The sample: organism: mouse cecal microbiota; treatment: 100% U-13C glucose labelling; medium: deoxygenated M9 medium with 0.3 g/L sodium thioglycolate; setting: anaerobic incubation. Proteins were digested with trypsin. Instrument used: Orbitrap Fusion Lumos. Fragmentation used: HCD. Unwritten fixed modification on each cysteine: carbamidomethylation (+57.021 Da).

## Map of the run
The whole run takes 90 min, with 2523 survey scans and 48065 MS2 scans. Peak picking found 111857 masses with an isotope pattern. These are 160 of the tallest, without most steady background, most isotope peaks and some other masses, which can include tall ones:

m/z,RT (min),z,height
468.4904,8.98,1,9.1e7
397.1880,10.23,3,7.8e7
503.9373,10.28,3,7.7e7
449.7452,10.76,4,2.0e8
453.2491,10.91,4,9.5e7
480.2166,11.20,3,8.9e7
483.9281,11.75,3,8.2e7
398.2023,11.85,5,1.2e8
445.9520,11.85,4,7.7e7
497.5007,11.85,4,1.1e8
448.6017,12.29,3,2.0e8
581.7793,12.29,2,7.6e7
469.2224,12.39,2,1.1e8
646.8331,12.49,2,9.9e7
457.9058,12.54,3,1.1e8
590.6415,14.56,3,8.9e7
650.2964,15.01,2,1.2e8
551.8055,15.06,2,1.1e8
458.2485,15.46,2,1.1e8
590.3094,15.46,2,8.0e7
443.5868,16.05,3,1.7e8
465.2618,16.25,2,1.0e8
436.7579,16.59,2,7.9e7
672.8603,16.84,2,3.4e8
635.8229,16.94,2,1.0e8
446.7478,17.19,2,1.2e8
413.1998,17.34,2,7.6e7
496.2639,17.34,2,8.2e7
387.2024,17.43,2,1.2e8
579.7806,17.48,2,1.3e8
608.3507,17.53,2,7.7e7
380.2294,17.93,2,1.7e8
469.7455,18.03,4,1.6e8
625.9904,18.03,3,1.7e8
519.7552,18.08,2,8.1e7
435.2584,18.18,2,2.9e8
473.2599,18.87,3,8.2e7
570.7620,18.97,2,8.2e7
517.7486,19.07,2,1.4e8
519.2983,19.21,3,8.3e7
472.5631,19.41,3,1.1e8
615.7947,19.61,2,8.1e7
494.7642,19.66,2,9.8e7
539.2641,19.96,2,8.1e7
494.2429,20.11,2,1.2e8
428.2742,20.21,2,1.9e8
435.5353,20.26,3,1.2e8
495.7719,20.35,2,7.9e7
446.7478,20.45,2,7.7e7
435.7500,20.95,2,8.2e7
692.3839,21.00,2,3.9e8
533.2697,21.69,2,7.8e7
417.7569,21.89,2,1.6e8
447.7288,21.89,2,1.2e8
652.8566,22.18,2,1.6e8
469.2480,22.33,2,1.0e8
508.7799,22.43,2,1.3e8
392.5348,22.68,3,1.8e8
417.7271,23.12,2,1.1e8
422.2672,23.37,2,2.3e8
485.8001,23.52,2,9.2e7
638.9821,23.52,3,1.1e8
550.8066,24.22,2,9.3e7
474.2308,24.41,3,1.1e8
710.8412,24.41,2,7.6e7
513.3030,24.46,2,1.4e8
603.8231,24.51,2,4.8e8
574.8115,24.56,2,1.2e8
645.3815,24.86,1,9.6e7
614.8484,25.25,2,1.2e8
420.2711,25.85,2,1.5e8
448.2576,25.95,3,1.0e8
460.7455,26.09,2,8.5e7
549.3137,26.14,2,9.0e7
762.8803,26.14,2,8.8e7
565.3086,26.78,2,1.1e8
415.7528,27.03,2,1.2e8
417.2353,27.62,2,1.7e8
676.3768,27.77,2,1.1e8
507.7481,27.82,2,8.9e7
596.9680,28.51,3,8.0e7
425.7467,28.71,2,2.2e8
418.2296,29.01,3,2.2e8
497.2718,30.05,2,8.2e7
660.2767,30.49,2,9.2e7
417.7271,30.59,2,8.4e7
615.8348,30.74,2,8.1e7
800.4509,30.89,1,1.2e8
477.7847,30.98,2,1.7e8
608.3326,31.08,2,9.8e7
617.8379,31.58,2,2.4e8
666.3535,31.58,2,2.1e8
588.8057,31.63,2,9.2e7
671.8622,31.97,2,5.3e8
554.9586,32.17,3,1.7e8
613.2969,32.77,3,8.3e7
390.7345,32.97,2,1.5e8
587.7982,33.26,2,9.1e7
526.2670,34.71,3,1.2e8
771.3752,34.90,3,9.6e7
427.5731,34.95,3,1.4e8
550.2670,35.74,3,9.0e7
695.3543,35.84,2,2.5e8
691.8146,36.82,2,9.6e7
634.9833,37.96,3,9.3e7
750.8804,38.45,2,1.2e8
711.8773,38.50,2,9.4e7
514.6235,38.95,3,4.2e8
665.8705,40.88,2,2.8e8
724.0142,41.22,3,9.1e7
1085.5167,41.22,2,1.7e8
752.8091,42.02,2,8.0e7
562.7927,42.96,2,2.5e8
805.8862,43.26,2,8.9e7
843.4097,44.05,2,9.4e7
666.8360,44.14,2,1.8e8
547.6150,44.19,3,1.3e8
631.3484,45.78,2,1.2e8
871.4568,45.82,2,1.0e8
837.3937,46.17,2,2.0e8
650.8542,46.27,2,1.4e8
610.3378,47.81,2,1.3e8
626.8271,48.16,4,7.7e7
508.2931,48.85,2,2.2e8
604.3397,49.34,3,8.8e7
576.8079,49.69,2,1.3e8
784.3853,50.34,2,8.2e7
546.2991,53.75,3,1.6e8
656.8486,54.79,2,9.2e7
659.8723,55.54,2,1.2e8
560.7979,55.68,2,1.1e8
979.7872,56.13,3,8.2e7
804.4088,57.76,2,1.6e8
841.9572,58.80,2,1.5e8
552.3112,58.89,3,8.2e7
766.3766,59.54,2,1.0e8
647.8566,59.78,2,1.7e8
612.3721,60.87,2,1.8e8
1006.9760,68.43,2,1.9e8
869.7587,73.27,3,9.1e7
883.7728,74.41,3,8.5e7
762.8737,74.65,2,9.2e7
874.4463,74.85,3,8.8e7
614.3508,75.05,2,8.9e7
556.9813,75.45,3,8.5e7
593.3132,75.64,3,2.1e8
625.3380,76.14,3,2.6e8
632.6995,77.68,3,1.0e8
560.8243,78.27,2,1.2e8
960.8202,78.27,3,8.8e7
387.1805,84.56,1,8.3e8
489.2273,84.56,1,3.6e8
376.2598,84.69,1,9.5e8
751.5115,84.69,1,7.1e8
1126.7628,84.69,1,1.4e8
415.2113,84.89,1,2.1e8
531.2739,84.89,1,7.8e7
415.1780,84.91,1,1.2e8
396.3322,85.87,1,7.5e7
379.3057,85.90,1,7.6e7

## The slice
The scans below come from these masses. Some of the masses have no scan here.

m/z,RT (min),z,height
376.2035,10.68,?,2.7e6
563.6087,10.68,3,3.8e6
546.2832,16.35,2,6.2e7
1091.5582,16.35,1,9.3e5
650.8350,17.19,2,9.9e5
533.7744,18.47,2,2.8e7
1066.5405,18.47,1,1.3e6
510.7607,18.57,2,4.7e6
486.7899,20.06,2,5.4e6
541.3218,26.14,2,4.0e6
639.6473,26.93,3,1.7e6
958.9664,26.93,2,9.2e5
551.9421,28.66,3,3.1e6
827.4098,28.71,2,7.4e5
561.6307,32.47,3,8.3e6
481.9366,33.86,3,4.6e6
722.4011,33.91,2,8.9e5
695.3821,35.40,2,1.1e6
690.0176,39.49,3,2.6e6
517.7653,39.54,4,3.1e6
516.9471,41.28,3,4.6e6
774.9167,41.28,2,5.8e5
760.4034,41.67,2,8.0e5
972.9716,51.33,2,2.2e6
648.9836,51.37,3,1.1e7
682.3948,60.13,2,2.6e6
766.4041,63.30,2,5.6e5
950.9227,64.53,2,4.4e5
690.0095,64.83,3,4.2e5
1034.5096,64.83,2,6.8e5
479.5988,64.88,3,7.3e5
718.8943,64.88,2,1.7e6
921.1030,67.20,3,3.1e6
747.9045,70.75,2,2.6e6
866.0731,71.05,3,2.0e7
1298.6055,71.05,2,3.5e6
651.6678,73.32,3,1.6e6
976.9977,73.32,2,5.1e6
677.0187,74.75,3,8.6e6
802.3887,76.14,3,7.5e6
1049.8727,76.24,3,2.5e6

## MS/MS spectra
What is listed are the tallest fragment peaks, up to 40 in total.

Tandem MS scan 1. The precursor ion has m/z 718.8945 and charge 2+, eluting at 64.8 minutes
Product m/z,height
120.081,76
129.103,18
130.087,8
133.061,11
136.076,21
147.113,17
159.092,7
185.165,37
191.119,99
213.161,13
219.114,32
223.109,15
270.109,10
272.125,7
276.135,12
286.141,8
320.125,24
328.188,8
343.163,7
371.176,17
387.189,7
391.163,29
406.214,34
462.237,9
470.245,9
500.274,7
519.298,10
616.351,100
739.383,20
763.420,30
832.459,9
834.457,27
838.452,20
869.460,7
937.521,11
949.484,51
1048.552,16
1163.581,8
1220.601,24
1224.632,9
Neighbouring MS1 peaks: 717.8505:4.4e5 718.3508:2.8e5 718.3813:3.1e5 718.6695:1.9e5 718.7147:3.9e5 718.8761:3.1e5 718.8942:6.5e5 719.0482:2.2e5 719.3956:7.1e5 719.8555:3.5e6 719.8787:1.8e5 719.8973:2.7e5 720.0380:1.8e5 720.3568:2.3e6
Assignments:
| m/z | ion |
|---|---|
| 129.103 | y1-H2O |
| 130.087 | y1-NH3 |
| 136.076 | imm(Y) |
| 147.113 | y1 |
| 185.165 | a2 |
| 213.161 | b2 |
| 328.188 | b3 |
| 387.189 | int(VDTA) |
| 406.214 | y3 |
| 500.274 | b5 |
| 519.298 | y4 |
| 739.383 | y6 |
| 838.452 | y7 |
| 937.521 | y8 |
| 1224.632 | y11 |
Leading candidate: LVDTAVVGYLMQK
Confidence: 99%
Alternative assignments: -

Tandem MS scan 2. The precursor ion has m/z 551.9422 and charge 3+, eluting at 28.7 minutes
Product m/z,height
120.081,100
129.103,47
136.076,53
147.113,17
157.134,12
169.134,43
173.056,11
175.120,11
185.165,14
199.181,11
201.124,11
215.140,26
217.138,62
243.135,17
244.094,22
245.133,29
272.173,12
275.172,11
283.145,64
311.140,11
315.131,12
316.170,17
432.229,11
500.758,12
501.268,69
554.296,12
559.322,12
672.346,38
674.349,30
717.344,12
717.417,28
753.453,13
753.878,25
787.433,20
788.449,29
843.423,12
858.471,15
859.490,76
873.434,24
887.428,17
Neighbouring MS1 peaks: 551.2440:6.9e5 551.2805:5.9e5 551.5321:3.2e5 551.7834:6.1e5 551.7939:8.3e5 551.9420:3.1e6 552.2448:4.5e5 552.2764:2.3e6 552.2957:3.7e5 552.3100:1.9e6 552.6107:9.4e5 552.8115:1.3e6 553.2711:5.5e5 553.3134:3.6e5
Assignments:
| m/z | ion |
|---|---|
| 120.081 | imm(F) |
| 129.103 | y1-H2O |
| 136.076 | imm(Y) |
| 147.113 | y1 |
| 275.172 | y2 |
| 283.145 | a2 |
| 311.140 | b2 |
| 501.268 | y4 |
| 672.346 | y12^2 |
| 717.344 | y6 |
| 753.878 | y13^2 |
| 873.434 | y8 |
Leading candidate: FYNDLKGVTDPEQK
Confidence: 99%
Alternative assignments: -

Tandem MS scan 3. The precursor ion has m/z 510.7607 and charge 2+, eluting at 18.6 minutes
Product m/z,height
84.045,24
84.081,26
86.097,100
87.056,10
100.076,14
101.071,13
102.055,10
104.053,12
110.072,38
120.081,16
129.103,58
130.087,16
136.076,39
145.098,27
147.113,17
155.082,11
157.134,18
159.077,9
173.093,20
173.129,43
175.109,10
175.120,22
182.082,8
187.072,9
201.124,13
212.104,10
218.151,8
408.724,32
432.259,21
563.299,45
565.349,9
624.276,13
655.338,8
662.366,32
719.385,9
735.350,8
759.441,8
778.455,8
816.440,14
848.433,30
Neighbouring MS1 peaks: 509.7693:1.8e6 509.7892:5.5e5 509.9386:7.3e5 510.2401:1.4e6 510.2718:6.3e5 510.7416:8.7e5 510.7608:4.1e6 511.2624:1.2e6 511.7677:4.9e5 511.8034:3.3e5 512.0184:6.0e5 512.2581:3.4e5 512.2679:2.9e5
Assignments:
| m/z | ion |
|---|---|
| 84.045 | imm(E-H2O) |
| 86.097 | imm(L/I) |
| 102.055 | imm(E) |
| 104.053 | imm(M) |
| 145.098 | a2 |
| 155.082 | b2-H2O |
| 173.093 | b2 |
| 175.120 | y1 |
| 212.104 | b3-H2O |
| 432.259 | y4 |
| 563.299 | y5 |
| 662.366 | y6 |
| 848.433 | y8 |
Leading candidate: ATGEVMSIGR
Confidence: 90%
Alternative assignments: -

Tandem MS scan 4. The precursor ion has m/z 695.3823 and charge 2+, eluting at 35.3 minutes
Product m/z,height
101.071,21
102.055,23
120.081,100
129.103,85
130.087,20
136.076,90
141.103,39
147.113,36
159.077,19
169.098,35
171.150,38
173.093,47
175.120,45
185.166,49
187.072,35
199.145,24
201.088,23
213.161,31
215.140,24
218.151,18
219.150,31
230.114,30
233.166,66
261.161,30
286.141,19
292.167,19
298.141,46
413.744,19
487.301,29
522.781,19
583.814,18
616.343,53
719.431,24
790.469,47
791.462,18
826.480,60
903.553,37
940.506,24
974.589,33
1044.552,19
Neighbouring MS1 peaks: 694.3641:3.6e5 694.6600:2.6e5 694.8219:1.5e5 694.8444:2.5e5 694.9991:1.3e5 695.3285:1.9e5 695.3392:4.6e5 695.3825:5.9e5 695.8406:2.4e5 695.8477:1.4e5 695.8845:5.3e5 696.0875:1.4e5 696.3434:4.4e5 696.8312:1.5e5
Assignments:
| m/z | ion |
|---|---|
| 101.071 | imm(Q) |
| 102.055 | imm(E) |
| 129.103 | y1-H2O |
| 130.087 | y1-NH3 |
| 147.113 | y1 |
| 159.077 | a2 |
| 187.072 | b2 |
| 719.431 | y7 |
| 790.469 | y8 |
| 903.553 | y9 |
| 974.589 | y10 |
Leading candidate: GETQALATVTLGTK
Confidence: 90%
Alternative assignments: -

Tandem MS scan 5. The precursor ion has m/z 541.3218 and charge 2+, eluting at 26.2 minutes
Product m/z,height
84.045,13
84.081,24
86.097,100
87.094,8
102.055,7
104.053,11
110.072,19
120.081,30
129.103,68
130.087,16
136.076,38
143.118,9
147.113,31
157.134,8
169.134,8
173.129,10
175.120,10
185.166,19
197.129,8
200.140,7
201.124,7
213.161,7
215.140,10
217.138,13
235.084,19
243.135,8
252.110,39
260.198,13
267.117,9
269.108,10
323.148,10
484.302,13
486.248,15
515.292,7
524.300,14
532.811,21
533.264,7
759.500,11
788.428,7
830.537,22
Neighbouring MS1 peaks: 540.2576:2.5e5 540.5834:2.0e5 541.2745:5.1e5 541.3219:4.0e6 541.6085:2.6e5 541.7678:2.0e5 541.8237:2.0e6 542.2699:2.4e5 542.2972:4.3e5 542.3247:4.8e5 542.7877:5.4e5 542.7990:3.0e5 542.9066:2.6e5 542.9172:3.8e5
Assignments:
| m/z | ion |
|---|---|
| 84.081 | imm(K-NH3) |
| 86.097 | imm(L/I) |
| 110.072 | imm(H) |
| 129.103 | y1-H2O |
| 130.087 | y1-NH3 |
| 147.113 | y1 |
| 173.129 | int(SL-CO) |
| 185.166 | int(VL-CO) |
| 201.124 | int(SL) |
| 213.161 | int(VL) |
| 235.084 | b2-NH3 |
| 252.110 | b2 |
| 260.198 | y2 |
| 323.148 | b3 |
| 484.302 | y9^2 |
| 532.811 | precursor-NH3^2 |
| 759.500 | y7 |
| 830.537 | y8 |
Leading candidate: NHASLISVLK
Confidence: 99%
Alternative assignments: -

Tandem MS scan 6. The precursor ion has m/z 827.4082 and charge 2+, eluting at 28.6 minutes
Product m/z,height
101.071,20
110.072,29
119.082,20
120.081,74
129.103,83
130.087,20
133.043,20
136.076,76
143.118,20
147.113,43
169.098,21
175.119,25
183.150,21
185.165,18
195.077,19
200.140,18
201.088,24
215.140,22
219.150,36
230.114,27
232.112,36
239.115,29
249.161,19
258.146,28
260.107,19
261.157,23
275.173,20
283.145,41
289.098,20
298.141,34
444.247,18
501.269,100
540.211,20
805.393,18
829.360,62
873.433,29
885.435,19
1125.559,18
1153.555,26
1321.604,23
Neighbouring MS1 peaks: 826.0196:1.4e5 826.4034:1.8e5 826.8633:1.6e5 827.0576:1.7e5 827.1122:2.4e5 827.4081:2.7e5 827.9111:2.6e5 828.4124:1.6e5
Same neutral mass as scan 2, at another charge and at about the same time. The peaks in common include that scan's y1, y2, y4 and y8.
Assignments:
| m/z | ion |
|---|---|
| 101.071 | imm(Q) |
| 120.081 | imm(F) |
| 129.103 | y1-H2O |
| 130.087 | y1-NH3 |
| 136.076 | imm(Y) |
| 147.113 | y1 |
| 258.146 | y2-NH3 |
| 275.173 | y2 |
| 283.145 | a2 |
| 501.269 | y4 |
| 540.211 | b4 |
| 873.433 | y8 |
| 1125.559 | a10 |
| 1153.555 | b10 |
Leading candidate: FYNDLKGVTDPEQK
Confidence: 90%
Alternative assignments: -

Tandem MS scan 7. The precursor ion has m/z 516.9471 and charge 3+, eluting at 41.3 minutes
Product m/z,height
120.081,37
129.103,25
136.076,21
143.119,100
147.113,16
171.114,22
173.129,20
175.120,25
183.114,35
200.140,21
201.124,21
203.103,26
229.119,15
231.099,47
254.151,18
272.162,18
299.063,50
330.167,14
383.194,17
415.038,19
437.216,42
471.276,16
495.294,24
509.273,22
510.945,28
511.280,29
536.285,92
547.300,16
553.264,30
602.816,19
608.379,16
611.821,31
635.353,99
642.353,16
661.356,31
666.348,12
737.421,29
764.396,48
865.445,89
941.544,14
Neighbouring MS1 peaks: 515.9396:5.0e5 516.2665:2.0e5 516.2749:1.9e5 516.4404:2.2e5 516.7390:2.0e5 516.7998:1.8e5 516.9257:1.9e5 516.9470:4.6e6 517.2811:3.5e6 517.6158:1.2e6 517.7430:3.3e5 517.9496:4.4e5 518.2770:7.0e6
Assignments:
| m/z | ion |
|---|---|
| 129.103 | y1-H2O |
| 136.076 | imm(Y) |
| 147.113 | y1 |
| 200.140 | a2 |
| 495.294 | y4 |
| 510.945 | precursor-H2O^3 |
| 511.280 | precursor-H2O^3+i |
| 547.300 | y9^2 |
| 553.264 | b5-H2O |
| 602.816 | y10-H2O^2 |
| 608.379 | y5 |
| 611.821 | y10^2 |
| 661.356 | y11^2 |
| 666.348 | b6-H2O |
| 737.421 | y6 |
Leading candidate: QVVEDLQELYGKK
Confidence: 99%
Alternative assignments: -

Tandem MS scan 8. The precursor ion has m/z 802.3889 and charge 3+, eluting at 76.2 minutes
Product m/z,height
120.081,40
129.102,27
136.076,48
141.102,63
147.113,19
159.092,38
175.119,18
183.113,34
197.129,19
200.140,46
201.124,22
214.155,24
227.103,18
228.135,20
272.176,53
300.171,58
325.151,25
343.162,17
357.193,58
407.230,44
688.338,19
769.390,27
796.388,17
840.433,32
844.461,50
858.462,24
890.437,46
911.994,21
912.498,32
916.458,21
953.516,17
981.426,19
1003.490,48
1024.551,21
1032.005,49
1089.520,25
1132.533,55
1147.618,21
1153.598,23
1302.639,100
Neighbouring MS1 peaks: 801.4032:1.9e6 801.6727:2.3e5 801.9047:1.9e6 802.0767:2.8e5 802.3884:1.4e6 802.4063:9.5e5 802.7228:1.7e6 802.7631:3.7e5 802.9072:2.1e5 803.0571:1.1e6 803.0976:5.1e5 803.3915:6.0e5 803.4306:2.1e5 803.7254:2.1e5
Assignments:
| m/z | ion |
|---|---|
| 136.076 | imm(Y) |
| 159.092 | imm(W) |
| 175.119 | y1 |
| 200.140 | a2 |
| 228.135 | b2 |
| 325.151 | b3-H2O |
| 343.162 | b3 |
| 688.338 | y18^3 |
| 796.388 | precursor-H2O^3 |
| 840.433 | y7 |
| 890.437 | y16^2 |
| 953.516 | y8 |
| 1024.551 | y9 |
| 1032.005 | y18^2 |
| 1089.520 | y19^2 |
| 1153.598 | y10 |
Leading candidate: QVDPWGGSYYVEALTNEIAHR
Confidence: 90%
Alternative assignments: -

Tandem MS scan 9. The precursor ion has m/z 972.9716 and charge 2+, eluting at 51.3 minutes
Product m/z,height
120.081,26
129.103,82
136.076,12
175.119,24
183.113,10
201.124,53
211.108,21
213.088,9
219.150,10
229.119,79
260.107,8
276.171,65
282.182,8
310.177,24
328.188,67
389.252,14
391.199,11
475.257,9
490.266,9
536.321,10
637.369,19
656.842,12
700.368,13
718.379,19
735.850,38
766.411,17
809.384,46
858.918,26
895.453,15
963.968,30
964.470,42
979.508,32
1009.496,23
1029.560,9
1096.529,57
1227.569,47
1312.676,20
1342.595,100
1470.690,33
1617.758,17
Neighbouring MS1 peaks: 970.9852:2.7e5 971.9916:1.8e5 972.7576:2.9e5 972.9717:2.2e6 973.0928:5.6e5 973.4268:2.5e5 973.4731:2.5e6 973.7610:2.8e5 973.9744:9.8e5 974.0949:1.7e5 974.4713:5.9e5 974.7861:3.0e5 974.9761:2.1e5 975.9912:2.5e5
Assignments:
| m/z | ion |
|---|---|
| 120.081 | imm(F) |
| 175.119 | y1 |
| 201.124 | a2 |
| 211.108 | b2-H2O |
| 229.119 | b2 |
| 276.171 | y2 |
| 310.177 | b3-H2O |
| 328.188 | b3 |
| 389.252 | y3 |
| 391.199 | int(FKD) |
| 475.257 | b4 |
| 490.266 | int(VFKD) |
| 536.321 | y4 |
| 637.369 | y5 |
| 700.368 | b6-H2O |
| 718.379 | b6 |
| 735.850 | y12^2 |
| 766.411 | y6 |
| 809.384 | y13^2 |
| 858.918 | y14^2 |
| 895.453 | y7 |
| 963.968 | precursor-H2O^2 |
| 964.470 | precursor-NH3^2 |
| 1009.496 | y8 |
| 1096.529 | y9 |
| 1227.569 | y10 |
| 1342.595 | y11 |
| 1470.690 | y12 |
| 1617.758 | y13 |
Leading candidate: EVVFKDMSNEETFITR
Confidence: 99%
Alternative assignments: -

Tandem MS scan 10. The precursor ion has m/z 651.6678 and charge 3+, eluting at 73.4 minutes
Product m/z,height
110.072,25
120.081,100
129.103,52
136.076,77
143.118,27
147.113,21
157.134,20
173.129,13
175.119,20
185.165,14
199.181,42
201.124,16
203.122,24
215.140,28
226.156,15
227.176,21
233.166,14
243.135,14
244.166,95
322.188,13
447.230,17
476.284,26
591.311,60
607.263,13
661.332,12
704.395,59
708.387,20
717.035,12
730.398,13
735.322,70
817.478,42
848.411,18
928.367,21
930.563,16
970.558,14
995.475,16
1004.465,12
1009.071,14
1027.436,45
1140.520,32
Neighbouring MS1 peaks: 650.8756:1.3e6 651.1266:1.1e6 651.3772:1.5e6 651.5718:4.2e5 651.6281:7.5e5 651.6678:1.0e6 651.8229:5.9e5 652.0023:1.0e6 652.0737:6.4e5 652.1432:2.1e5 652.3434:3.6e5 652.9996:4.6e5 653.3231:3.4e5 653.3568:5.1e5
Assignments:
| m/z | ion |
|---|---|
| 120.081 | imm(F) |
| 136.076 | imm(Y) |
| 175.119 | y1 |
| 199.181 | a2 |
| 227.176 | b2 |
| 447.230 | y4 |
| 607.263 | y5 |
| 735.322 | y7 |
| 848.411 | y8 |
| 995.475 | y9 |
Leading candidate: LIGTPVDYVFLGACTNGR
Confidence: 90%
Alternative assignments: -

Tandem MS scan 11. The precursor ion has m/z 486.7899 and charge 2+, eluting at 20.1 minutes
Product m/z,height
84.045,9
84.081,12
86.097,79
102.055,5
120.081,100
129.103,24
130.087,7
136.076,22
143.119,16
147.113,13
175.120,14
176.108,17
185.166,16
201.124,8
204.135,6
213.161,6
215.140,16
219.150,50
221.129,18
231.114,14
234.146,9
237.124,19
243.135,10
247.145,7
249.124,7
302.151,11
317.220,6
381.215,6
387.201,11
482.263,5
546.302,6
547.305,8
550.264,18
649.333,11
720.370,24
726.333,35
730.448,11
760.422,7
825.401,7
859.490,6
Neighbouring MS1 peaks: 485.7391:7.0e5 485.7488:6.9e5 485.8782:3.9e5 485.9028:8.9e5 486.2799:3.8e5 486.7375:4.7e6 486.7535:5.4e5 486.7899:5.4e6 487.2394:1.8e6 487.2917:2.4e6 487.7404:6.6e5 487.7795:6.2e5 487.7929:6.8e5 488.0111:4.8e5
Assignments:
| m/z | ion |
|---|---|
| 84.045 | imm(E-H2O) |
| 84.081 | imm(K-NH3) |
| 86.097 | imm(L/I) |
| 102.055 | imm(E) |
| 129.103 | y1-H2O |
| 130.087 | y1-NH3 |
| 147.113 | y1 |
| 204.135 | y2 |
| 215.140 | a2 |
| 243.135 | b2 |
| 317.220 | y3 |
| 730.448 | y7 |
| 859.490 | y8 |
Leading candidate: IETNVVIGK
Confidence: 85%
Alternative assignments: -

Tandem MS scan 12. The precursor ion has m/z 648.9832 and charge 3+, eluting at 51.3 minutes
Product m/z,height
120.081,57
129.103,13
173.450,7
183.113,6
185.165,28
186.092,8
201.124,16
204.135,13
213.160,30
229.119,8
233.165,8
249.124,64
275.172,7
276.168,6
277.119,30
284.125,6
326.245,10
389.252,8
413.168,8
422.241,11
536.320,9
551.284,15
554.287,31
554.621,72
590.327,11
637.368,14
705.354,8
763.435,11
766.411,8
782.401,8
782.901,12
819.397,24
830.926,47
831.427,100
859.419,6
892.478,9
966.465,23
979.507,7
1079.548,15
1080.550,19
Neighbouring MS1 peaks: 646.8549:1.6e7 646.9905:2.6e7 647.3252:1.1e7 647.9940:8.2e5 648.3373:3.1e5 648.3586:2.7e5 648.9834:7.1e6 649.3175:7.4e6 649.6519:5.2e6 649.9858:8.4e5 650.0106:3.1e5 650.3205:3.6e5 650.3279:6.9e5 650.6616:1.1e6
Same neutral mass as scan 9, at another charge and at about the same time. The peaks in common include scan 9's b2, y2, y3, y4, y5 and y6.
Assignments:
| m/z | ion |
|---|---|
| 120.081 | imm(F) |
| 201.124 | a2 |
| 229.119 | b2 |
| 276.168 | y2 |
| 389.252 | y3 |
| 536.320 | y4 |
| 637.368 | y5 |
| 766.411 | y6 |
Leading candidate: EVVFKDMSNEETFITR
Confidence: 90%
Alternative assignments: -

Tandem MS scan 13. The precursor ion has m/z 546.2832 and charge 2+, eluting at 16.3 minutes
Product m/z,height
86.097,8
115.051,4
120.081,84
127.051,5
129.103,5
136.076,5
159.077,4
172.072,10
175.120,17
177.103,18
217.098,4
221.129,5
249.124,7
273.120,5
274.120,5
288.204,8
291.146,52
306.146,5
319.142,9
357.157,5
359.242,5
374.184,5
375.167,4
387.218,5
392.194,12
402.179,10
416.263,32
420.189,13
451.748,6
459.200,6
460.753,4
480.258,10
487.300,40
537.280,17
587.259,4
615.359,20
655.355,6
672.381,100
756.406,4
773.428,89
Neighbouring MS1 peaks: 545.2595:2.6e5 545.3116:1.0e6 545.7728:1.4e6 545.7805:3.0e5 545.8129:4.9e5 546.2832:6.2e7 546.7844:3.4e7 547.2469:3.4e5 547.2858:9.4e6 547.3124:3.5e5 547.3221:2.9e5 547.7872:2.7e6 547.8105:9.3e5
Assignments:
| m/z | ion |
|---|---|
| 86.097 | imm(L/I) |
| 115.051 | b2 |
| 120.081 | imm(F) |
| 159.077 | int(TG) |
| 172.072 | b3 |
| 175.120 | y1 |
| 221.129 | int(FT-CO) |
| 249.124 | int(FT) |
| 288.204 | y2 |
| 291.146 | a4 |
| 306.146 | int(GFT) |
| 319.142 | b4 |
| 359.242 | y3 |
| 387.218 | y8^2 |
| 392.194 | a5 |
| 402.179 | b5-H2O |
| 416.263 | y4 |
| 420.189 | b5 |
| 451.748 | y9-H2O^2 |
| 459.200 | b6-H2O |
| 460.753 | y9^2 |
| 480.258 | y10-H2O^2 |
| 487.300 | y5 |
| 537.280 | precursor-H2O^2 |
| 587.259 | b7-H2O |
| 615.359 | y6 |
| 655.355 | y7-NH3 |
| 672.381 | y7 |
| 756.406 | y8-NH3 |
| 773.428 | y8 |
Leading candidate: GGGFTGQAGAIR
Confidence: 99%
Alternative assignments: -

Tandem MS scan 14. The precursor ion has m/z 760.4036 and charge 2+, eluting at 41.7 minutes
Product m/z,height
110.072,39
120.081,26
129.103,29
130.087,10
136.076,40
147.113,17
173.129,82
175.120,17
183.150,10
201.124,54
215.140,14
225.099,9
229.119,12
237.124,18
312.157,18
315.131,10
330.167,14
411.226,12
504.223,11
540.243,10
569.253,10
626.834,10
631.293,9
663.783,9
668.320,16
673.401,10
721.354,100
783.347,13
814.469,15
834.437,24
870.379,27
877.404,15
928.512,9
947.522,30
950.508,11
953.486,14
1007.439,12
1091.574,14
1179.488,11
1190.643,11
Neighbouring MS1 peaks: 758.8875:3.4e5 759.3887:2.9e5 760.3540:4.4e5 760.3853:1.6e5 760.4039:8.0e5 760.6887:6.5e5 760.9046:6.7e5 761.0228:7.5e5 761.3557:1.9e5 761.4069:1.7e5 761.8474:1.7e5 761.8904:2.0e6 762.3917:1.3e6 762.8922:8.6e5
Assignments: nothing assigned
Leading candidate: unassigned

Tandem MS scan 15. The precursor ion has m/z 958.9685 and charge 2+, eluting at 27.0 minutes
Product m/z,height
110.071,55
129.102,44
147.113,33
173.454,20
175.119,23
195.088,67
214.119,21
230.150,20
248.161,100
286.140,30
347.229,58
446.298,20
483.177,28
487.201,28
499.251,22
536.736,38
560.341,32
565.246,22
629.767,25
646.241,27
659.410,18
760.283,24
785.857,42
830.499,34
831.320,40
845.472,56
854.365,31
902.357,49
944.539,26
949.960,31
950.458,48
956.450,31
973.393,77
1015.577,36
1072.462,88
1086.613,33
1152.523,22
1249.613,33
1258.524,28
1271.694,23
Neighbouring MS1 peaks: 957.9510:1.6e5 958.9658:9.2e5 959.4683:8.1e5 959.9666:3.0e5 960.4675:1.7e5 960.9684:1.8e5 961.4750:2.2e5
Assignments:
| m/z | ion |
|---|---|
| 110.071 | imm(H) |
| 129.102 | y1-H2O |
| 147.113 | y1 |
| 195.088 | b2 |
| 214.119 | int(VN) |
| 230.150 | y2-H2O |
| 248.161 | y2 |
| 286.140 | int(VGE) |
| 347.229 | y3 |
| 446.298 | y4 |
| 483.177 | b4 |
| 487.201 | b9^2 |
| 536.736 | b10^2 |
| 560.341 | y5 |
| 565.246 | b11^2 |
| 629.767 | b12^2 |
| 646.241 | b5 |
| 659.410 | y6 |
| 760.283 | b6 |
| 785.857 | b15^2 |
| 831.320 | b7 |
| 845.472 | y8 |
| 902.357 | b8 |
| 944.539 | y9 |
| 949.960 | precursor-H2O^2 |
| 950.458 | precursor-NH3^2 |
| 973.393 | b9 |
| 1015.577 | y10 |
| 1072.462 | b10 |
| 1086.613 | y11 |
| 1258.524 | b12 |
| 1271.694 | y13 |
Leading candidate: HGCQYNAAAVGEVNVVTK
Confidence: 99%
Alternative assignments: -

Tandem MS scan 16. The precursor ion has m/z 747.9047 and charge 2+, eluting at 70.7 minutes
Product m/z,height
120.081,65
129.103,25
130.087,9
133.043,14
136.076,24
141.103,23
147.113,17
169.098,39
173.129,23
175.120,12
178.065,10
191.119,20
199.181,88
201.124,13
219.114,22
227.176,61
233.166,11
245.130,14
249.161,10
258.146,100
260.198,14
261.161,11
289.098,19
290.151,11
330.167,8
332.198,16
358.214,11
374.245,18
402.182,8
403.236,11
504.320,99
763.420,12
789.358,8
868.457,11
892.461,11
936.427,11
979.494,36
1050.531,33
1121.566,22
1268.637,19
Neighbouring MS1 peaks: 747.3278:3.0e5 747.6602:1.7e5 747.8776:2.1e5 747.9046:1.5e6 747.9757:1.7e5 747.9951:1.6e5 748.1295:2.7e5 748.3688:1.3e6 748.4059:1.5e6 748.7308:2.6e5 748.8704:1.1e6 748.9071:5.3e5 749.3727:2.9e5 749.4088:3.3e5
Assignments:
| m/z | ion |
|---|---|
| 120.081 | imm(F) |
| 129.103 | y1-H2O |
| 130.087 | y1-NH3 |
| 133.043 | imm(C(cam)) |
| 147.113 | y1 |
| 191.119 | int(FA-CO) |
| 199.181 | a2 |
| 219.114 | int(FA) |
| 227.176 | b2 |
| 233.166 | int(LF-CO) |
| 245.130 | int(PF) |
| 260.198 | y2 |
| 261.161 | int(LF) |
| 290.151 | int(FAA) |
| 332.198 | int(LFA) |
| 358.214 | int(PFI) |
| 374.245 | b3 |
| 403.236 | int(LFAA) |
| 504.320 | y4 |
| 763.420 | y6 |
| 892.461 | y7 |
| 979.494 | y8 |
| 1050.531 | y9 |
| 1121.566 | y10 |
| 1268.637 | y11 |
Leading candidate: ILFAASECVPFIK
Confidence: 99%
Alternative assignments: -

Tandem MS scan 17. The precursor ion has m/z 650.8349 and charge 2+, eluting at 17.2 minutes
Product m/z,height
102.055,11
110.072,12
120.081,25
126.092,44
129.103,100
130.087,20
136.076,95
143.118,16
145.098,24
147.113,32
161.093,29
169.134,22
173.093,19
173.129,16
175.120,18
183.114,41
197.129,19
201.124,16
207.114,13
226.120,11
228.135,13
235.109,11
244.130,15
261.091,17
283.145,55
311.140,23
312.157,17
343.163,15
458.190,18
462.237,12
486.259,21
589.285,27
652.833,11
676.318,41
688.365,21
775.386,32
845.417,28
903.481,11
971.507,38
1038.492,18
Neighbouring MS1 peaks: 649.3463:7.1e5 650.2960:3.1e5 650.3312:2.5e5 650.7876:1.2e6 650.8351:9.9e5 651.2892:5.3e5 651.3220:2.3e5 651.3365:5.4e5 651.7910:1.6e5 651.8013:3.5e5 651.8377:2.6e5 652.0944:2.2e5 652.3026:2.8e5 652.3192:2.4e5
Assignments:
| m/z | ion |
|---|---|
| 102.055 | imm(E) |
| 129.103 | y1-H2O |
| 130.087 | y1-NH3 |
| 147.113 | y1 |
| 173.129 | a2 |
| 183.114 | b2-H2O |
| 201.124 | b2 |
| 312.157 | b3-H2O |
| 486.259 | y9^2 |
| 589.285 | y5 |
| 676.318 | y6 |
| 775.386 | y7 |
| 971.507 | y9 |
Leading candidate: VTEPVVSPDETK
Confidence: 99%
Alternative assignments: -

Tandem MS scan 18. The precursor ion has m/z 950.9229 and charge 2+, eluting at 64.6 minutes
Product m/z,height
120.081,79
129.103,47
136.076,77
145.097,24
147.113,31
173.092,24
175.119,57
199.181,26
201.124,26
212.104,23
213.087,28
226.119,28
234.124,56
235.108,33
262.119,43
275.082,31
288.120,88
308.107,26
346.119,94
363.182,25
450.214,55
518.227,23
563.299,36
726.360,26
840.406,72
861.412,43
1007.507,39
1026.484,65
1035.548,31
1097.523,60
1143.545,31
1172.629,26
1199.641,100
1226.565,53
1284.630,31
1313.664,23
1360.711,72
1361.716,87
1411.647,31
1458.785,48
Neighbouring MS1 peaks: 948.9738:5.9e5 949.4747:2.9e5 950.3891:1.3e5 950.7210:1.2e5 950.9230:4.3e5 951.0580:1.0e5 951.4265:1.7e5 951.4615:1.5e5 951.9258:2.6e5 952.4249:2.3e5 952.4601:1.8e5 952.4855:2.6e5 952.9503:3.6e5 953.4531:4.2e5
Assignments: nothing assigned
Leading candidate: none found

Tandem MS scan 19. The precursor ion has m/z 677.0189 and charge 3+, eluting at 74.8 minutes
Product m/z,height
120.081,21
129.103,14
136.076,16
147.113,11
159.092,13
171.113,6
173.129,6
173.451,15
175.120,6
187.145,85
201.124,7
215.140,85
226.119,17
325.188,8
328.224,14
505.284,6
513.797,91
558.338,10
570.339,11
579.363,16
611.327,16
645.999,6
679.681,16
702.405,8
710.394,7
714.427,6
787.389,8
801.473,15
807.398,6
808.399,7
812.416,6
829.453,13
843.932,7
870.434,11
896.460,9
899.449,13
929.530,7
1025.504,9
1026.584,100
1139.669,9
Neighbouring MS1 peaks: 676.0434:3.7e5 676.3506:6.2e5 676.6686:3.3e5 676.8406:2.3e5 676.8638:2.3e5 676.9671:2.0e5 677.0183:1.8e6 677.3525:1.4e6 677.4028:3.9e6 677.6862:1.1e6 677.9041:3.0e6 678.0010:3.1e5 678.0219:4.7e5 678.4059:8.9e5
Assignments:
| m/z | ion |
|---|---|
| 120.081 | imm(F) |
| 129.103 | y1-H2O |
| 147.113 | y1 |
| 187.145 | a2 |
| 201.124 | y2-NH3 |
| 215.140 | b2 |
| 325.188 | b3-H2O |
| 787.389 | y14^2 |
| 843.932 | y15^2 |
| 899.449 | y16-NH3^2 |
Leading candidate: TLQIGELHFDGLELMNAK
Confidence: 60%
Alternative assignments: -
Another precursor seems to contribute: TLIPQVIAELEK (2+, m/z 677.40): b3 328.224, y6 702.405, y7 801.473, y8 929.530, y9 1026.584, y10 1139.669

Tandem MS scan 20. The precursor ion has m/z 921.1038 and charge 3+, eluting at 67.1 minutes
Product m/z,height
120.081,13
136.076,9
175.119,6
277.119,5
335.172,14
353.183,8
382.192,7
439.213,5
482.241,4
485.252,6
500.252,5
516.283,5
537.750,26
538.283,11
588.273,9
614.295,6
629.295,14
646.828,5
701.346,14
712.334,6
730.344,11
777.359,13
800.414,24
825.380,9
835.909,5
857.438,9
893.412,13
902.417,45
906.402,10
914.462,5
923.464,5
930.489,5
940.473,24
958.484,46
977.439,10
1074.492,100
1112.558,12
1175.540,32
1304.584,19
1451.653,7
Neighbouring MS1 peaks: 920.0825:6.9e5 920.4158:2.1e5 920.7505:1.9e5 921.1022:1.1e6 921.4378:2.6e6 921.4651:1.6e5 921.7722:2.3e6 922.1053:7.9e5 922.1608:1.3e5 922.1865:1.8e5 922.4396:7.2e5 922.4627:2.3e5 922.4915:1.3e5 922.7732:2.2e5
Assignments:
| m/z | ion |
|---|---|
| 120.081 | imm(F) |
| 136.076 | imm(Y) |
| 175.119 | y1 |
| 277.119 | int(FE) |
| 353.183 | int(TPGP) |
| 382.192 | b3 |
| 439.213 | b4 |
| 485.252 | y3 |
| 500.252 | int(PGPTF) |
| 537.750 | y8^2 |
| 538.283 | b5 |
| 588.273 | y9^2 |
| 614.295 | y4 |
| 629.295 | int(PGPTFE) |
| 646.828 | b13-H2O^2 |
| 701.346 | b6 |
| 777.359 | y5 |
| 800.414 | b7 |
| 825.380 | y13^2 |
| 857.438 | b8 |
| 893.412 | y15-H2O^2 |
| 902.417 | y15^2 |
| 906.402 | y6 |
| 930.489 | a9 |
| 940.473 | b9-H2O |
| 958.484 | b9 |
| 977.439 | y7 |
| 1074.492 | y8 |
| 1112.558 | b11 |
| 1175.540 | y9 |
| 1304.584 | y10 |
| 1451.653 | y11 |
Leading candidate: LMHGVYVGTPGPTFETPAEYEYFR
Confidence: 99%
Alternative assignments: -

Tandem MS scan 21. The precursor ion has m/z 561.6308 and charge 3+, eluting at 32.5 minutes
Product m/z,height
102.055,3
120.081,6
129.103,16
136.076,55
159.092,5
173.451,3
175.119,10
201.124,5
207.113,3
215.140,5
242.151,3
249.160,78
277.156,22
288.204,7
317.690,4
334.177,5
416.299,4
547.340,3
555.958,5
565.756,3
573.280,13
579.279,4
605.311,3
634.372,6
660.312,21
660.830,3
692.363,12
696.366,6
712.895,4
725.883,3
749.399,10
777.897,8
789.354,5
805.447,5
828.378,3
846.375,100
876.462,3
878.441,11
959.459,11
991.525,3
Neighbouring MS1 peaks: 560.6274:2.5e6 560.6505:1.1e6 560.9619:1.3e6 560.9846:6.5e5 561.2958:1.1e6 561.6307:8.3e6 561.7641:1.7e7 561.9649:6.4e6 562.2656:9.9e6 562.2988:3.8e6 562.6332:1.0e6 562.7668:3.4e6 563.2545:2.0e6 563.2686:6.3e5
Assignments:
| m/z | ion |
|---|---|
| 102.055 | imm(E) |
| 129.103 | y1-H2O |
| 136.076 | imm(Y) |
| 317.690 | y5^2 |
| 416.299 | y3 |
| 547.340 | y4 |
| 555.958 | precursor-NH3^3 |
| 579.279 | b5 |
| 634.372 | y5 |
| 692.363 | b6 |
| 696.366 | y12^2 |
| 749.399 | y6 |
| 777.897 | y13^2 |
| 805.447 | b7 |
| 878.441 | y7 |
| 991.525 | y8 |
Leading candidate: KYGETLLEDSMIRK
Confidence: 99%
Alternative assignments: -

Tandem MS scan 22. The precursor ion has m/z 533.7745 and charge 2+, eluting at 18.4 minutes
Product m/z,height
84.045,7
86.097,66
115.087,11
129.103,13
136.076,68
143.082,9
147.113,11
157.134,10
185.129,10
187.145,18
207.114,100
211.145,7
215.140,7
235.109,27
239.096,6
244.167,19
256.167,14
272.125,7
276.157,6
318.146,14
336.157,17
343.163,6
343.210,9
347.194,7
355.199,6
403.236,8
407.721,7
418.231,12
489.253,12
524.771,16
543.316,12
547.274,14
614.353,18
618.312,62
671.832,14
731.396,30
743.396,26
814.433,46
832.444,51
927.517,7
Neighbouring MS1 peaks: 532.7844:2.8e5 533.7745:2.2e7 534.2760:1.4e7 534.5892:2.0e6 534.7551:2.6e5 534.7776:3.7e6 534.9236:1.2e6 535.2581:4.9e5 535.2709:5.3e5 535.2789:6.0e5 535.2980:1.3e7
Assignments:
| m/z | ion |
|---|---|
| 84.045 | imm(E-H2O) |
| 86.097 | imm(L/I) |
| 115.087 | int(AA-CO) |
| 129.103 | y1-H2O |
| 136.076 | imm(Y) |
| 143.082 | int(AA) |
| 147.113 | y1 |
| 157.134 | int(LA-CO) |
| 185.129 | int(LA) |
| 187.145 | int(TL-CO) |
| 207.114 | a2 |
| 215.140 | int(TL) |
| 235.109 | b2 |
| 272.125 | int(AEA) |
| 276.157 | y2 |
| 318.146 | b3-H2O |
| 336.157 | b3 |
| 343.163 | int(AEAA) |
| 347.194 | y3 |
| 407.721 | y8-H2O^2 |
| 418.231 | y4 |
| 489.253 | y9-H2O^2 |
| 524.771 | precursor-H2O^2 |
| 547.274 | y5 |
| 618.312 | y6 |
| 731.396 | y7 |
| 814.433 | y8-H2O |
| 832.444 | y8 |
Leading candidate: AYTLAEAAEK
Confidence: 99%
Alternative assignments: -

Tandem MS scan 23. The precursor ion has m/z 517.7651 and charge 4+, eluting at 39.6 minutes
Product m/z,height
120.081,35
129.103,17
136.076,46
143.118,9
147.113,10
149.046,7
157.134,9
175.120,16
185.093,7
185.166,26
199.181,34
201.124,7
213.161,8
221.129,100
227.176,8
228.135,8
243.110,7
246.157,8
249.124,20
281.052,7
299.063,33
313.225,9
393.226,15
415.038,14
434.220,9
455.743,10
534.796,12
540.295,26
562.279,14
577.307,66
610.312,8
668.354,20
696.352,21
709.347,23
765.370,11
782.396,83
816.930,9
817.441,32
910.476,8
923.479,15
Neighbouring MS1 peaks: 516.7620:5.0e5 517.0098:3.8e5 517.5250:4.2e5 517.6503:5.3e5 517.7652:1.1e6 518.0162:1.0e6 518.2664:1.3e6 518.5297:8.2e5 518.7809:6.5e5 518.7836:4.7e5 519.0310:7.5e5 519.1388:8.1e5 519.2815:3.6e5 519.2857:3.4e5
Assignments:
| m/z | ion |
|---|---|
| 120.081 | imm(F) |
| 136.076 | imm(Y) |
| 175.120 | y1 |
| 434.220 | y3 |
| 534.796 | b10^2 |
| 562.279 | y4 |
| 709.347 | y5 |
Leading candidate: RKLNALDEAGYQFQQMR
Confidence: 90%
Alternative assignments: -

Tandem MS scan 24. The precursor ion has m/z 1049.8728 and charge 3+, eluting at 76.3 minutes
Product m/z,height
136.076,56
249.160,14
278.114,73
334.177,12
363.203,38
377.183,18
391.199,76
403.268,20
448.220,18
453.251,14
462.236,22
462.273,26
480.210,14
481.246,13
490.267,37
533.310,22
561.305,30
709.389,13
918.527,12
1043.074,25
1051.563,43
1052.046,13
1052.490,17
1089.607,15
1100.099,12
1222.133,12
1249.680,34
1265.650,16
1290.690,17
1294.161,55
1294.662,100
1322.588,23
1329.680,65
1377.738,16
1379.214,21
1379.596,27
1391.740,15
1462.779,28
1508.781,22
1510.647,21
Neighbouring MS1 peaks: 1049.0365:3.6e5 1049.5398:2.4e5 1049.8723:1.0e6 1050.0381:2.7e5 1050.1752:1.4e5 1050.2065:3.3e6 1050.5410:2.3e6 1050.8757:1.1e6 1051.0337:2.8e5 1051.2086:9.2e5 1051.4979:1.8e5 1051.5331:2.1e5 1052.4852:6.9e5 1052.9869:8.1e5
Assignments:
| m/z | ion |
|---|---|
| 136.076 | imm(Y) |
| 278.114 | b3 |
| 334.177 | int(GYI) |
| 363.203 | a4 |
| 391.199 | b4 |
| 403.268 | y4 |
| 462.273 | a5 |
| 490.267 | b5 |
| 533.310 | a6 |
| 561.305 | b6 |
| 918.527 | y9 |
| 1043.074 | y21^2 |
| 1100.099 | y22^2 |
| 1222.133 | y24^2 |
| 1265.650 | y25^2 |
| 1290.690 | y13 |
| 1294.161 | y26^2 |
| 1294.662 | y26^2+i |
| 1329.680 | y27^2 |
| 1379.214 | y28^2 |
| 1391.740 | y14 |
| 1462.779 | y15 |
| 1508.781 | y30-NH3^2 |
Leading candidate: GGYIVAGSDENPDVVLVATGSEVSTLVDGAKK
Confidence: 90%
Alternative assignments: -

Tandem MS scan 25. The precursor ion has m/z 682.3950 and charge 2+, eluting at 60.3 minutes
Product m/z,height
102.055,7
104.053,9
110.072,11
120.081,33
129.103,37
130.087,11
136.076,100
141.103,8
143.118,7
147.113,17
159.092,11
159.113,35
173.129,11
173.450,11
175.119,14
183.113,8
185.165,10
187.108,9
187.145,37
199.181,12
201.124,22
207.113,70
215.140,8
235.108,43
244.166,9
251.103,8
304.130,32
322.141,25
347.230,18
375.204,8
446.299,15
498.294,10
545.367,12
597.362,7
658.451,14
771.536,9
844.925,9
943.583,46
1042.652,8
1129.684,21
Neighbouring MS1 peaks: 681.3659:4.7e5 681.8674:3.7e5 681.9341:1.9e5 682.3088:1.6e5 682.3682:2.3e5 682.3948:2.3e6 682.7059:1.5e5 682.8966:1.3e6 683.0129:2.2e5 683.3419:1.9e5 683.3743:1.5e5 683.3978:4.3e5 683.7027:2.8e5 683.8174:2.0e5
Assignments:
| m/z | ion |
|---|---|
| 129.103 | y1-H2O |
| 130.087 | y1-NH3 |
| 136.076 | imm(Y) |
| 147.113 | y1 |
| 159.113 | int(SV-CO) |
| 173.129 | int(VT-CO) |
| 183.113 | int(VT-H2O) |
| 187.108 | int(SV) |
| 201.124 | int(VT) |
| 207.113 | a2 |
| 235.108 | b2 |
| 304.130 | b3-H2O |
| 322.141 | b3 |
| 347.230 | y3 |
| 446.299 | y4 |
| 545.367 | y5 |
| 658.451 | y6 |
| 771.536 | y7 |
| 943.583 | y9 |
| 1042.652 | y10 |
| 1129.684 | y11 |
Leading candidate: YASVGDIIVVTVK
Confidence: 99%
Alternative assignments: -

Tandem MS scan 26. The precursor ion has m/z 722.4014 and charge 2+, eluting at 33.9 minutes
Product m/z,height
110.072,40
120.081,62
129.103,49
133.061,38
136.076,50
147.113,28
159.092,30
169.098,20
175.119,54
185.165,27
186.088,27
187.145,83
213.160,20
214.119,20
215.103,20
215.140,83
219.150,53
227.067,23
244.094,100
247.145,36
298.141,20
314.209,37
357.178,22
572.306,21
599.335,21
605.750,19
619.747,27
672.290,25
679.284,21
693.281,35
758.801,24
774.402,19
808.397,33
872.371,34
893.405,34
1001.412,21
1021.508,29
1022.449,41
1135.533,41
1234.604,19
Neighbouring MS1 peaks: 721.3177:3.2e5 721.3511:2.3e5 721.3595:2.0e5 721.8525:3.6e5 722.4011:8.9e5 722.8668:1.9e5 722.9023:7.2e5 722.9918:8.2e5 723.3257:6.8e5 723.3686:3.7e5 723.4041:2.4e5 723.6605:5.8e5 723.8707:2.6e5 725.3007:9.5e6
Assignments: nothing assigned
Leading candidate: unidentified

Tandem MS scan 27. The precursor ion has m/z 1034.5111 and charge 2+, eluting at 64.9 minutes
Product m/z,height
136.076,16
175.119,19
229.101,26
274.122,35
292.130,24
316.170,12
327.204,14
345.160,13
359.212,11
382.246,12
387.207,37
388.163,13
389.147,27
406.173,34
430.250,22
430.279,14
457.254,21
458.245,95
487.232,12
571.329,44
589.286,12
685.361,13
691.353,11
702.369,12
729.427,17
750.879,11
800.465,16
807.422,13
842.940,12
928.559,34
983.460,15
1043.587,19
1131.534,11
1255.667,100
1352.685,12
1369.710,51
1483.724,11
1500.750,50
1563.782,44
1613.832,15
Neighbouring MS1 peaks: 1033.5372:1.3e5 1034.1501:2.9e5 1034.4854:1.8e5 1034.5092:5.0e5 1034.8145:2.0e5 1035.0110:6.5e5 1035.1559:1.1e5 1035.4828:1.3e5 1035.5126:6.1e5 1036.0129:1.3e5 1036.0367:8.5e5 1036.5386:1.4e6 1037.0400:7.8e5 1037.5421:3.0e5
Assignments:
| m/z | ion |
|---|---|
| 136.076 | imm(Y) |
| 175.119 | y1 |
| 274.122 | b2-H2O |
| 292.130 | b2 |
| 388.163 | b3-H2O |
| 389.147 | b3-NH3 |
| 406.173 | b3 |
| 457.254 | y4 |
| 487.232 | b4-H2O |
| 691.353 | y6 |
| 983.460 | y8 |
| 1563.782 | y13 |
Leading candidate: QYNVPLEQIYEAYPNAR
Confidence: 90%
Alternative assignments: -

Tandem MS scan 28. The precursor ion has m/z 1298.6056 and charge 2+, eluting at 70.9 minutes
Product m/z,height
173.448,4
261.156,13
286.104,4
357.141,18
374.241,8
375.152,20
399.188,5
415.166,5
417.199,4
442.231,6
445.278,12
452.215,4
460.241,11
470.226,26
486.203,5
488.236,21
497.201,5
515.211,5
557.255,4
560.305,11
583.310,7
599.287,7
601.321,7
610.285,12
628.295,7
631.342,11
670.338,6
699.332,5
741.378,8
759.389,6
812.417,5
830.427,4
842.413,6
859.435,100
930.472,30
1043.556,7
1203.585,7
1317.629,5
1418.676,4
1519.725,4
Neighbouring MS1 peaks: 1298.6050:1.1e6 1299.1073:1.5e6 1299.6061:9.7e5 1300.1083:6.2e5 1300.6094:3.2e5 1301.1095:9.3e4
Assignments:
| m/z | ion |
|---|---|
| 261.156 | y2 |
| 357.141 | b4-H2O |
| 374.241 | y3 |
| 375.152 | b4 |
| 415.166 | int(PMAD) |
| 417.199 | int(SDTI) |
| 445.278 | y4 |
| 460.241 | a5 |
| 470.226 | b5-H2O |
| 486.203 | int(PMADA) |
| 488.236 | b5 |
| 560.305 | y5 |
| 583.310 | b6-H2O |
| 599.287 | int(PMADAL) |
| 601.321 | b6 |
| 631.342 | y6 |
| 670.338 | b7-H2O |
| 741.378 | b8-H2O |
| 759.389 | b8 |
| 812.417 | b9-H2O |
| 830.427 | b9 |
| 842.413 | y8-NH3 |
| 859.435 | y8 |
| 930.472 | y9 |
| 1043.556 | y10 |
| 1203.585 | y11 |
| 1317.629 | y12 |
| 1418.676 | y13 |
| 1519.725 | y14 |
Leading candidate: ASDTIISAASCTTNCLAPMADALNK
Confidence: 99%
Alternative assignments: -

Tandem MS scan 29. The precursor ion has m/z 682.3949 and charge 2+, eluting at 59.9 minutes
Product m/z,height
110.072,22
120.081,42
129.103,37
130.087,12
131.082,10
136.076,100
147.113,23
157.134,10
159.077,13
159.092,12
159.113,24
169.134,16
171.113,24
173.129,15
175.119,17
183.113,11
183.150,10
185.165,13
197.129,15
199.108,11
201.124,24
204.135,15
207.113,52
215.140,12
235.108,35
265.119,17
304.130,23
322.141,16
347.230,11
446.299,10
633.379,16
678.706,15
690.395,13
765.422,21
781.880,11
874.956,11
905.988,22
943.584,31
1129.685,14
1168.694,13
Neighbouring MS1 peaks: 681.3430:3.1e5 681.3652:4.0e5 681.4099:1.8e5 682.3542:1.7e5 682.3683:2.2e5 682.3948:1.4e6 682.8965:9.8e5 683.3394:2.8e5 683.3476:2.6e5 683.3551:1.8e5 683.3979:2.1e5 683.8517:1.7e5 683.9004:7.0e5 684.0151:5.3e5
The same precursor as scan 25 and at about the same time. Shared peaks include scan 25's b2, b3, y1, y3, y4, y9 and y11.
Assignments:
| m/z | ion |
|---|---|
| 129.103 | y1-H2O |
| 130.087 | y1-NH3 |
| 136.076 | imm(Y) |
| 147.113 | y1 |
| 207.113 | a2 |
| 235.108 | b2 |
| 304.130 | b3-H2O |
| 322.141 | b3 |
| 347.230 | y3 |
| 446.299 | y4 |
| 943.584 | y9 |
| 1129.685 | y11 |
Leading candidate: YASVGDIIVVTVK
Confidence: 99%
Alternative assignments: -

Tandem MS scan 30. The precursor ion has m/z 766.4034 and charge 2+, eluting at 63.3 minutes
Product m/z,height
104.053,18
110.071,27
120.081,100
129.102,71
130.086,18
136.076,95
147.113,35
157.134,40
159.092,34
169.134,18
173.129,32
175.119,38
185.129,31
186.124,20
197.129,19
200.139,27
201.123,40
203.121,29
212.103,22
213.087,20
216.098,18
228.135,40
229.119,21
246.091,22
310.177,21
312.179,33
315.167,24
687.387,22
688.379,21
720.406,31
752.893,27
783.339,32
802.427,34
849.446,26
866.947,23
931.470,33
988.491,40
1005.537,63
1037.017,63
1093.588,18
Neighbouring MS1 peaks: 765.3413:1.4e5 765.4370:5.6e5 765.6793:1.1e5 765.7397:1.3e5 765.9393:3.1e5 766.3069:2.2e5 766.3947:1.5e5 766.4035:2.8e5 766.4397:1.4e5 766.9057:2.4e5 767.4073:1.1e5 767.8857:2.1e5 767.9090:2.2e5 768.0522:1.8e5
Assignments:
| m/z | ion |
|---|---|
| 129.102 | y1-H2O |
| 130.086 | y1-NH3 |
| 136.076 | imm(Y) |
| 147.113 | y1 |
| 310.177 | b3 |
| 720.406 | y6-NH3 |
| 1093.588 | y9 |
Leading candidate: (pyro)-QVVEDLQELYGKK
Confidence: 90%
Alternative assignments: -

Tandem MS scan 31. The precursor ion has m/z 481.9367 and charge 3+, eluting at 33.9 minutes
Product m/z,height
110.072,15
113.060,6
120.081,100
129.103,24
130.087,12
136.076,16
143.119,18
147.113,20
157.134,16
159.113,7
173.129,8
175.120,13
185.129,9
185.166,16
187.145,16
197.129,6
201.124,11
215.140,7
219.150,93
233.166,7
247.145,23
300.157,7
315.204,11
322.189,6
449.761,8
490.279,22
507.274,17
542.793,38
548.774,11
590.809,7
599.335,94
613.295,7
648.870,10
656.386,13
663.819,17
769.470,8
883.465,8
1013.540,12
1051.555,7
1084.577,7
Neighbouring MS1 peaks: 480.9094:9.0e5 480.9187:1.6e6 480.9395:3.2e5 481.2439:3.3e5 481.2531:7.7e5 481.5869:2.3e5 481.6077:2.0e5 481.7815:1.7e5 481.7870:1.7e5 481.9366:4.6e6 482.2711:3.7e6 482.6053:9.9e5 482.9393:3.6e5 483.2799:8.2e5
Assignments:
| m/z | ion |
|---|---|
| 120.081 | imm(F) |
| 129.103 | y1-H2O |
| 130.087 | y1-NH3 |
| 147.113 | y1 |
| 157.134 | int(LA-CO) |
| 185.129 | int(LA) |
| 201.124 | y2-NH3 |
| 219.150 | a2 |
| 247.145 | b2 |
| 300.157 | int(LAD) |
| 315.204 | y3 |
| 449.761 | y8^2 |
| 507.274 | y9^2 |
| 542.793 | y10^2 |
| 599.335 | y11^2 |
| 648.870 | y12^2 |
| 656.386 | y6 |
| 769.470 | y7 |
| 1013.540 | y9 |
| 1084.577 | y10 |
Leading candidate: FVLADEINRAPAK
Confidence: 99%
Alternative assignments: -

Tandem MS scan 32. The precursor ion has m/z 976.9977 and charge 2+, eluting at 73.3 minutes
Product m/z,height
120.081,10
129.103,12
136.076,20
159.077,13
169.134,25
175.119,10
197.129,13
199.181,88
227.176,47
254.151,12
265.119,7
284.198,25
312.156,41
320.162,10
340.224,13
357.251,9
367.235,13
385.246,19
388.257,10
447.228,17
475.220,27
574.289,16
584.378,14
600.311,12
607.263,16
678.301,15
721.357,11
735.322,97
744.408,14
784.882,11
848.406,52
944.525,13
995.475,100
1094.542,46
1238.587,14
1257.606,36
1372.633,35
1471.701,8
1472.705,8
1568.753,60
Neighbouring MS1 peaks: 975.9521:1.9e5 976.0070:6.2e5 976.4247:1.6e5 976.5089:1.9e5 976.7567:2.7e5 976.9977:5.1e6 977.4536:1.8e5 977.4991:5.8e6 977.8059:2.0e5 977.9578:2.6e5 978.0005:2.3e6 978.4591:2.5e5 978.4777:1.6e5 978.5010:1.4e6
Same neutral mass as scan 10, in a different charge state and at about the same time. Recurring here: that scan's b2, y1, y4, y5, y7, y8 and y9.
Assignments:
| m/z | ion |
|---|---|
| 120.081 | imm(F) |
| 136.076 | imm(Y) |
| 159.077 | int(GT) |
| 169.134 | int(PV-CO) |
| 175.119 | y1 |
| 197.129 | int(PV) |
| 199.181 | a2 |
| 227.176 | b2 |
| 284.198 | b3 |
| 312.156 | int(PVD) |
| 357.251 | a4 |
| 367.235 | b4-H2O |
| 385.246 | b4 |
| 447.228 | y4 |
| 475.220 | int(PVDY) |
| 574.289 | int(PVDYV) |
| 607.263 | y5 |
| 678.301 | y6 |
| 721.357 | int(PVDYVF) |
| 735.322 | y7 |
| 784.882 | y14^2 |
| 848.406 | y8 |
| 995.475 | y9 |
| 1094.542 | y10 |
| 1257.606 | y11 |
| 1372.633 | y12 |
| 1471.701 | y13 |
| 1472.705 | y13+i |
| 1568.753 | y14 |
Leading candidate: LIGTPVDYVFLGACTNGR
Confidence: 99%
Alternative assignments: -

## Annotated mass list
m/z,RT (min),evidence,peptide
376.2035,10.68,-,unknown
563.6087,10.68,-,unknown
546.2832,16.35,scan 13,GGGFTGQAGAIR
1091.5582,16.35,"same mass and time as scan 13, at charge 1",GGGFTGQAGAIR
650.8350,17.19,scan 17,VTEPVVSPDETK
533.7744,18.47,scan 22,AYTLAEAAEK
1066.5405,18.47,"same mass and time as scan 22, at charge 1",AYTLAEAAEK
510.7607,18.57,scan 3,ATGEVMSIGR
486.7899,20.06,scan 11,IETNVVIGK
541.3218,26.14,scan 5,NHASLISVLK
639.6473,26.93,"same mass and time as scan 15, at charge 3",HGCQYNAAAVGEVNVVTK
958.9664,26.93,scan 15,HGCQYNAAAVGEVNVVTK
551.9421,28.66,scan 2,FYNDLKGVTDPEQK
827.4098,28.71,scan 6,FYNDLKGVTDPEQK
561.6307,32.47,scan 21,KYGETLLEDSMIRK
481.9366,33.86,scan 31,FVLADEINRAPAK
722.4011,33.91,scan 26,unknown
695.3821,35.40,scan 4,GETQALATVTLGTK
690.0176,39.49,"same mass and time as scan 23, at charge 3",RKLNALDEAGYQFQQMR
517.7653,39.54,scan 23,RKLNALDEAGYQFQQMR
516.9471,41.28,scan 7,QVVEDLQELYGKK
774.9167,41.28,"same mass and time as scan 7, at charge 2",QVVEDLQELYGKK
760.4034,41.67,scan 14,unknown
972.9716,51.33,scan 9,EVVFKDMSNEETFITR
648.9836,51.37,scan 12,EVVFKDMSNEETFITR
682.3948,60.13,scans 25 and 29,YASVGDIIVVTVK
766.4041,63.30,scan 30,(pyro)-QVVEDLQELYGKK
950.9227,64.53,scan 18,unknown
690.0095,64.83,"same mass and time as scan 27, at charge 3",QYNVPLEQIYEAYPNAR
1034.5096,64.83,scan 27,QYNVPLEQIYEAYPNAR
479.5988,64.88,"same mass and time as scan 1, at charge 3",LVDTAVVGYLMQK
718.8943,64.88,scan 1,LVDTAVVGYLMQK
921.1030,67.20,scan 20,LMHGVYVGTPGPTFETPAEYEYFR
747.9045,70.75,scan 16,ILFAASECVPFIK
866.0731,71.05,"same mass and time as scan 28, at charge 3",ASDTIISAASCTTNCLAPMADALNK
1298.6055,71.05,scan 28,ASDTIISAASCTTNCLAPMADALNK
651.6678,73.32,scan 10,LIGTPVDYVFLGACTNGR
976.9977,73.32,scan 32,LIGTPVDYVFLGACTNGR
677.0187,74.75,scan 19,TLQIGELHFDGLELMNAK (uncertain)
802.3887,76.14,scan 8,QVDPWGGSYYVEALTNEIAHR
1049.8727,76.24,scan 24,GGYIVAGSDENPDVVLVATGSEVSTLVDGAKK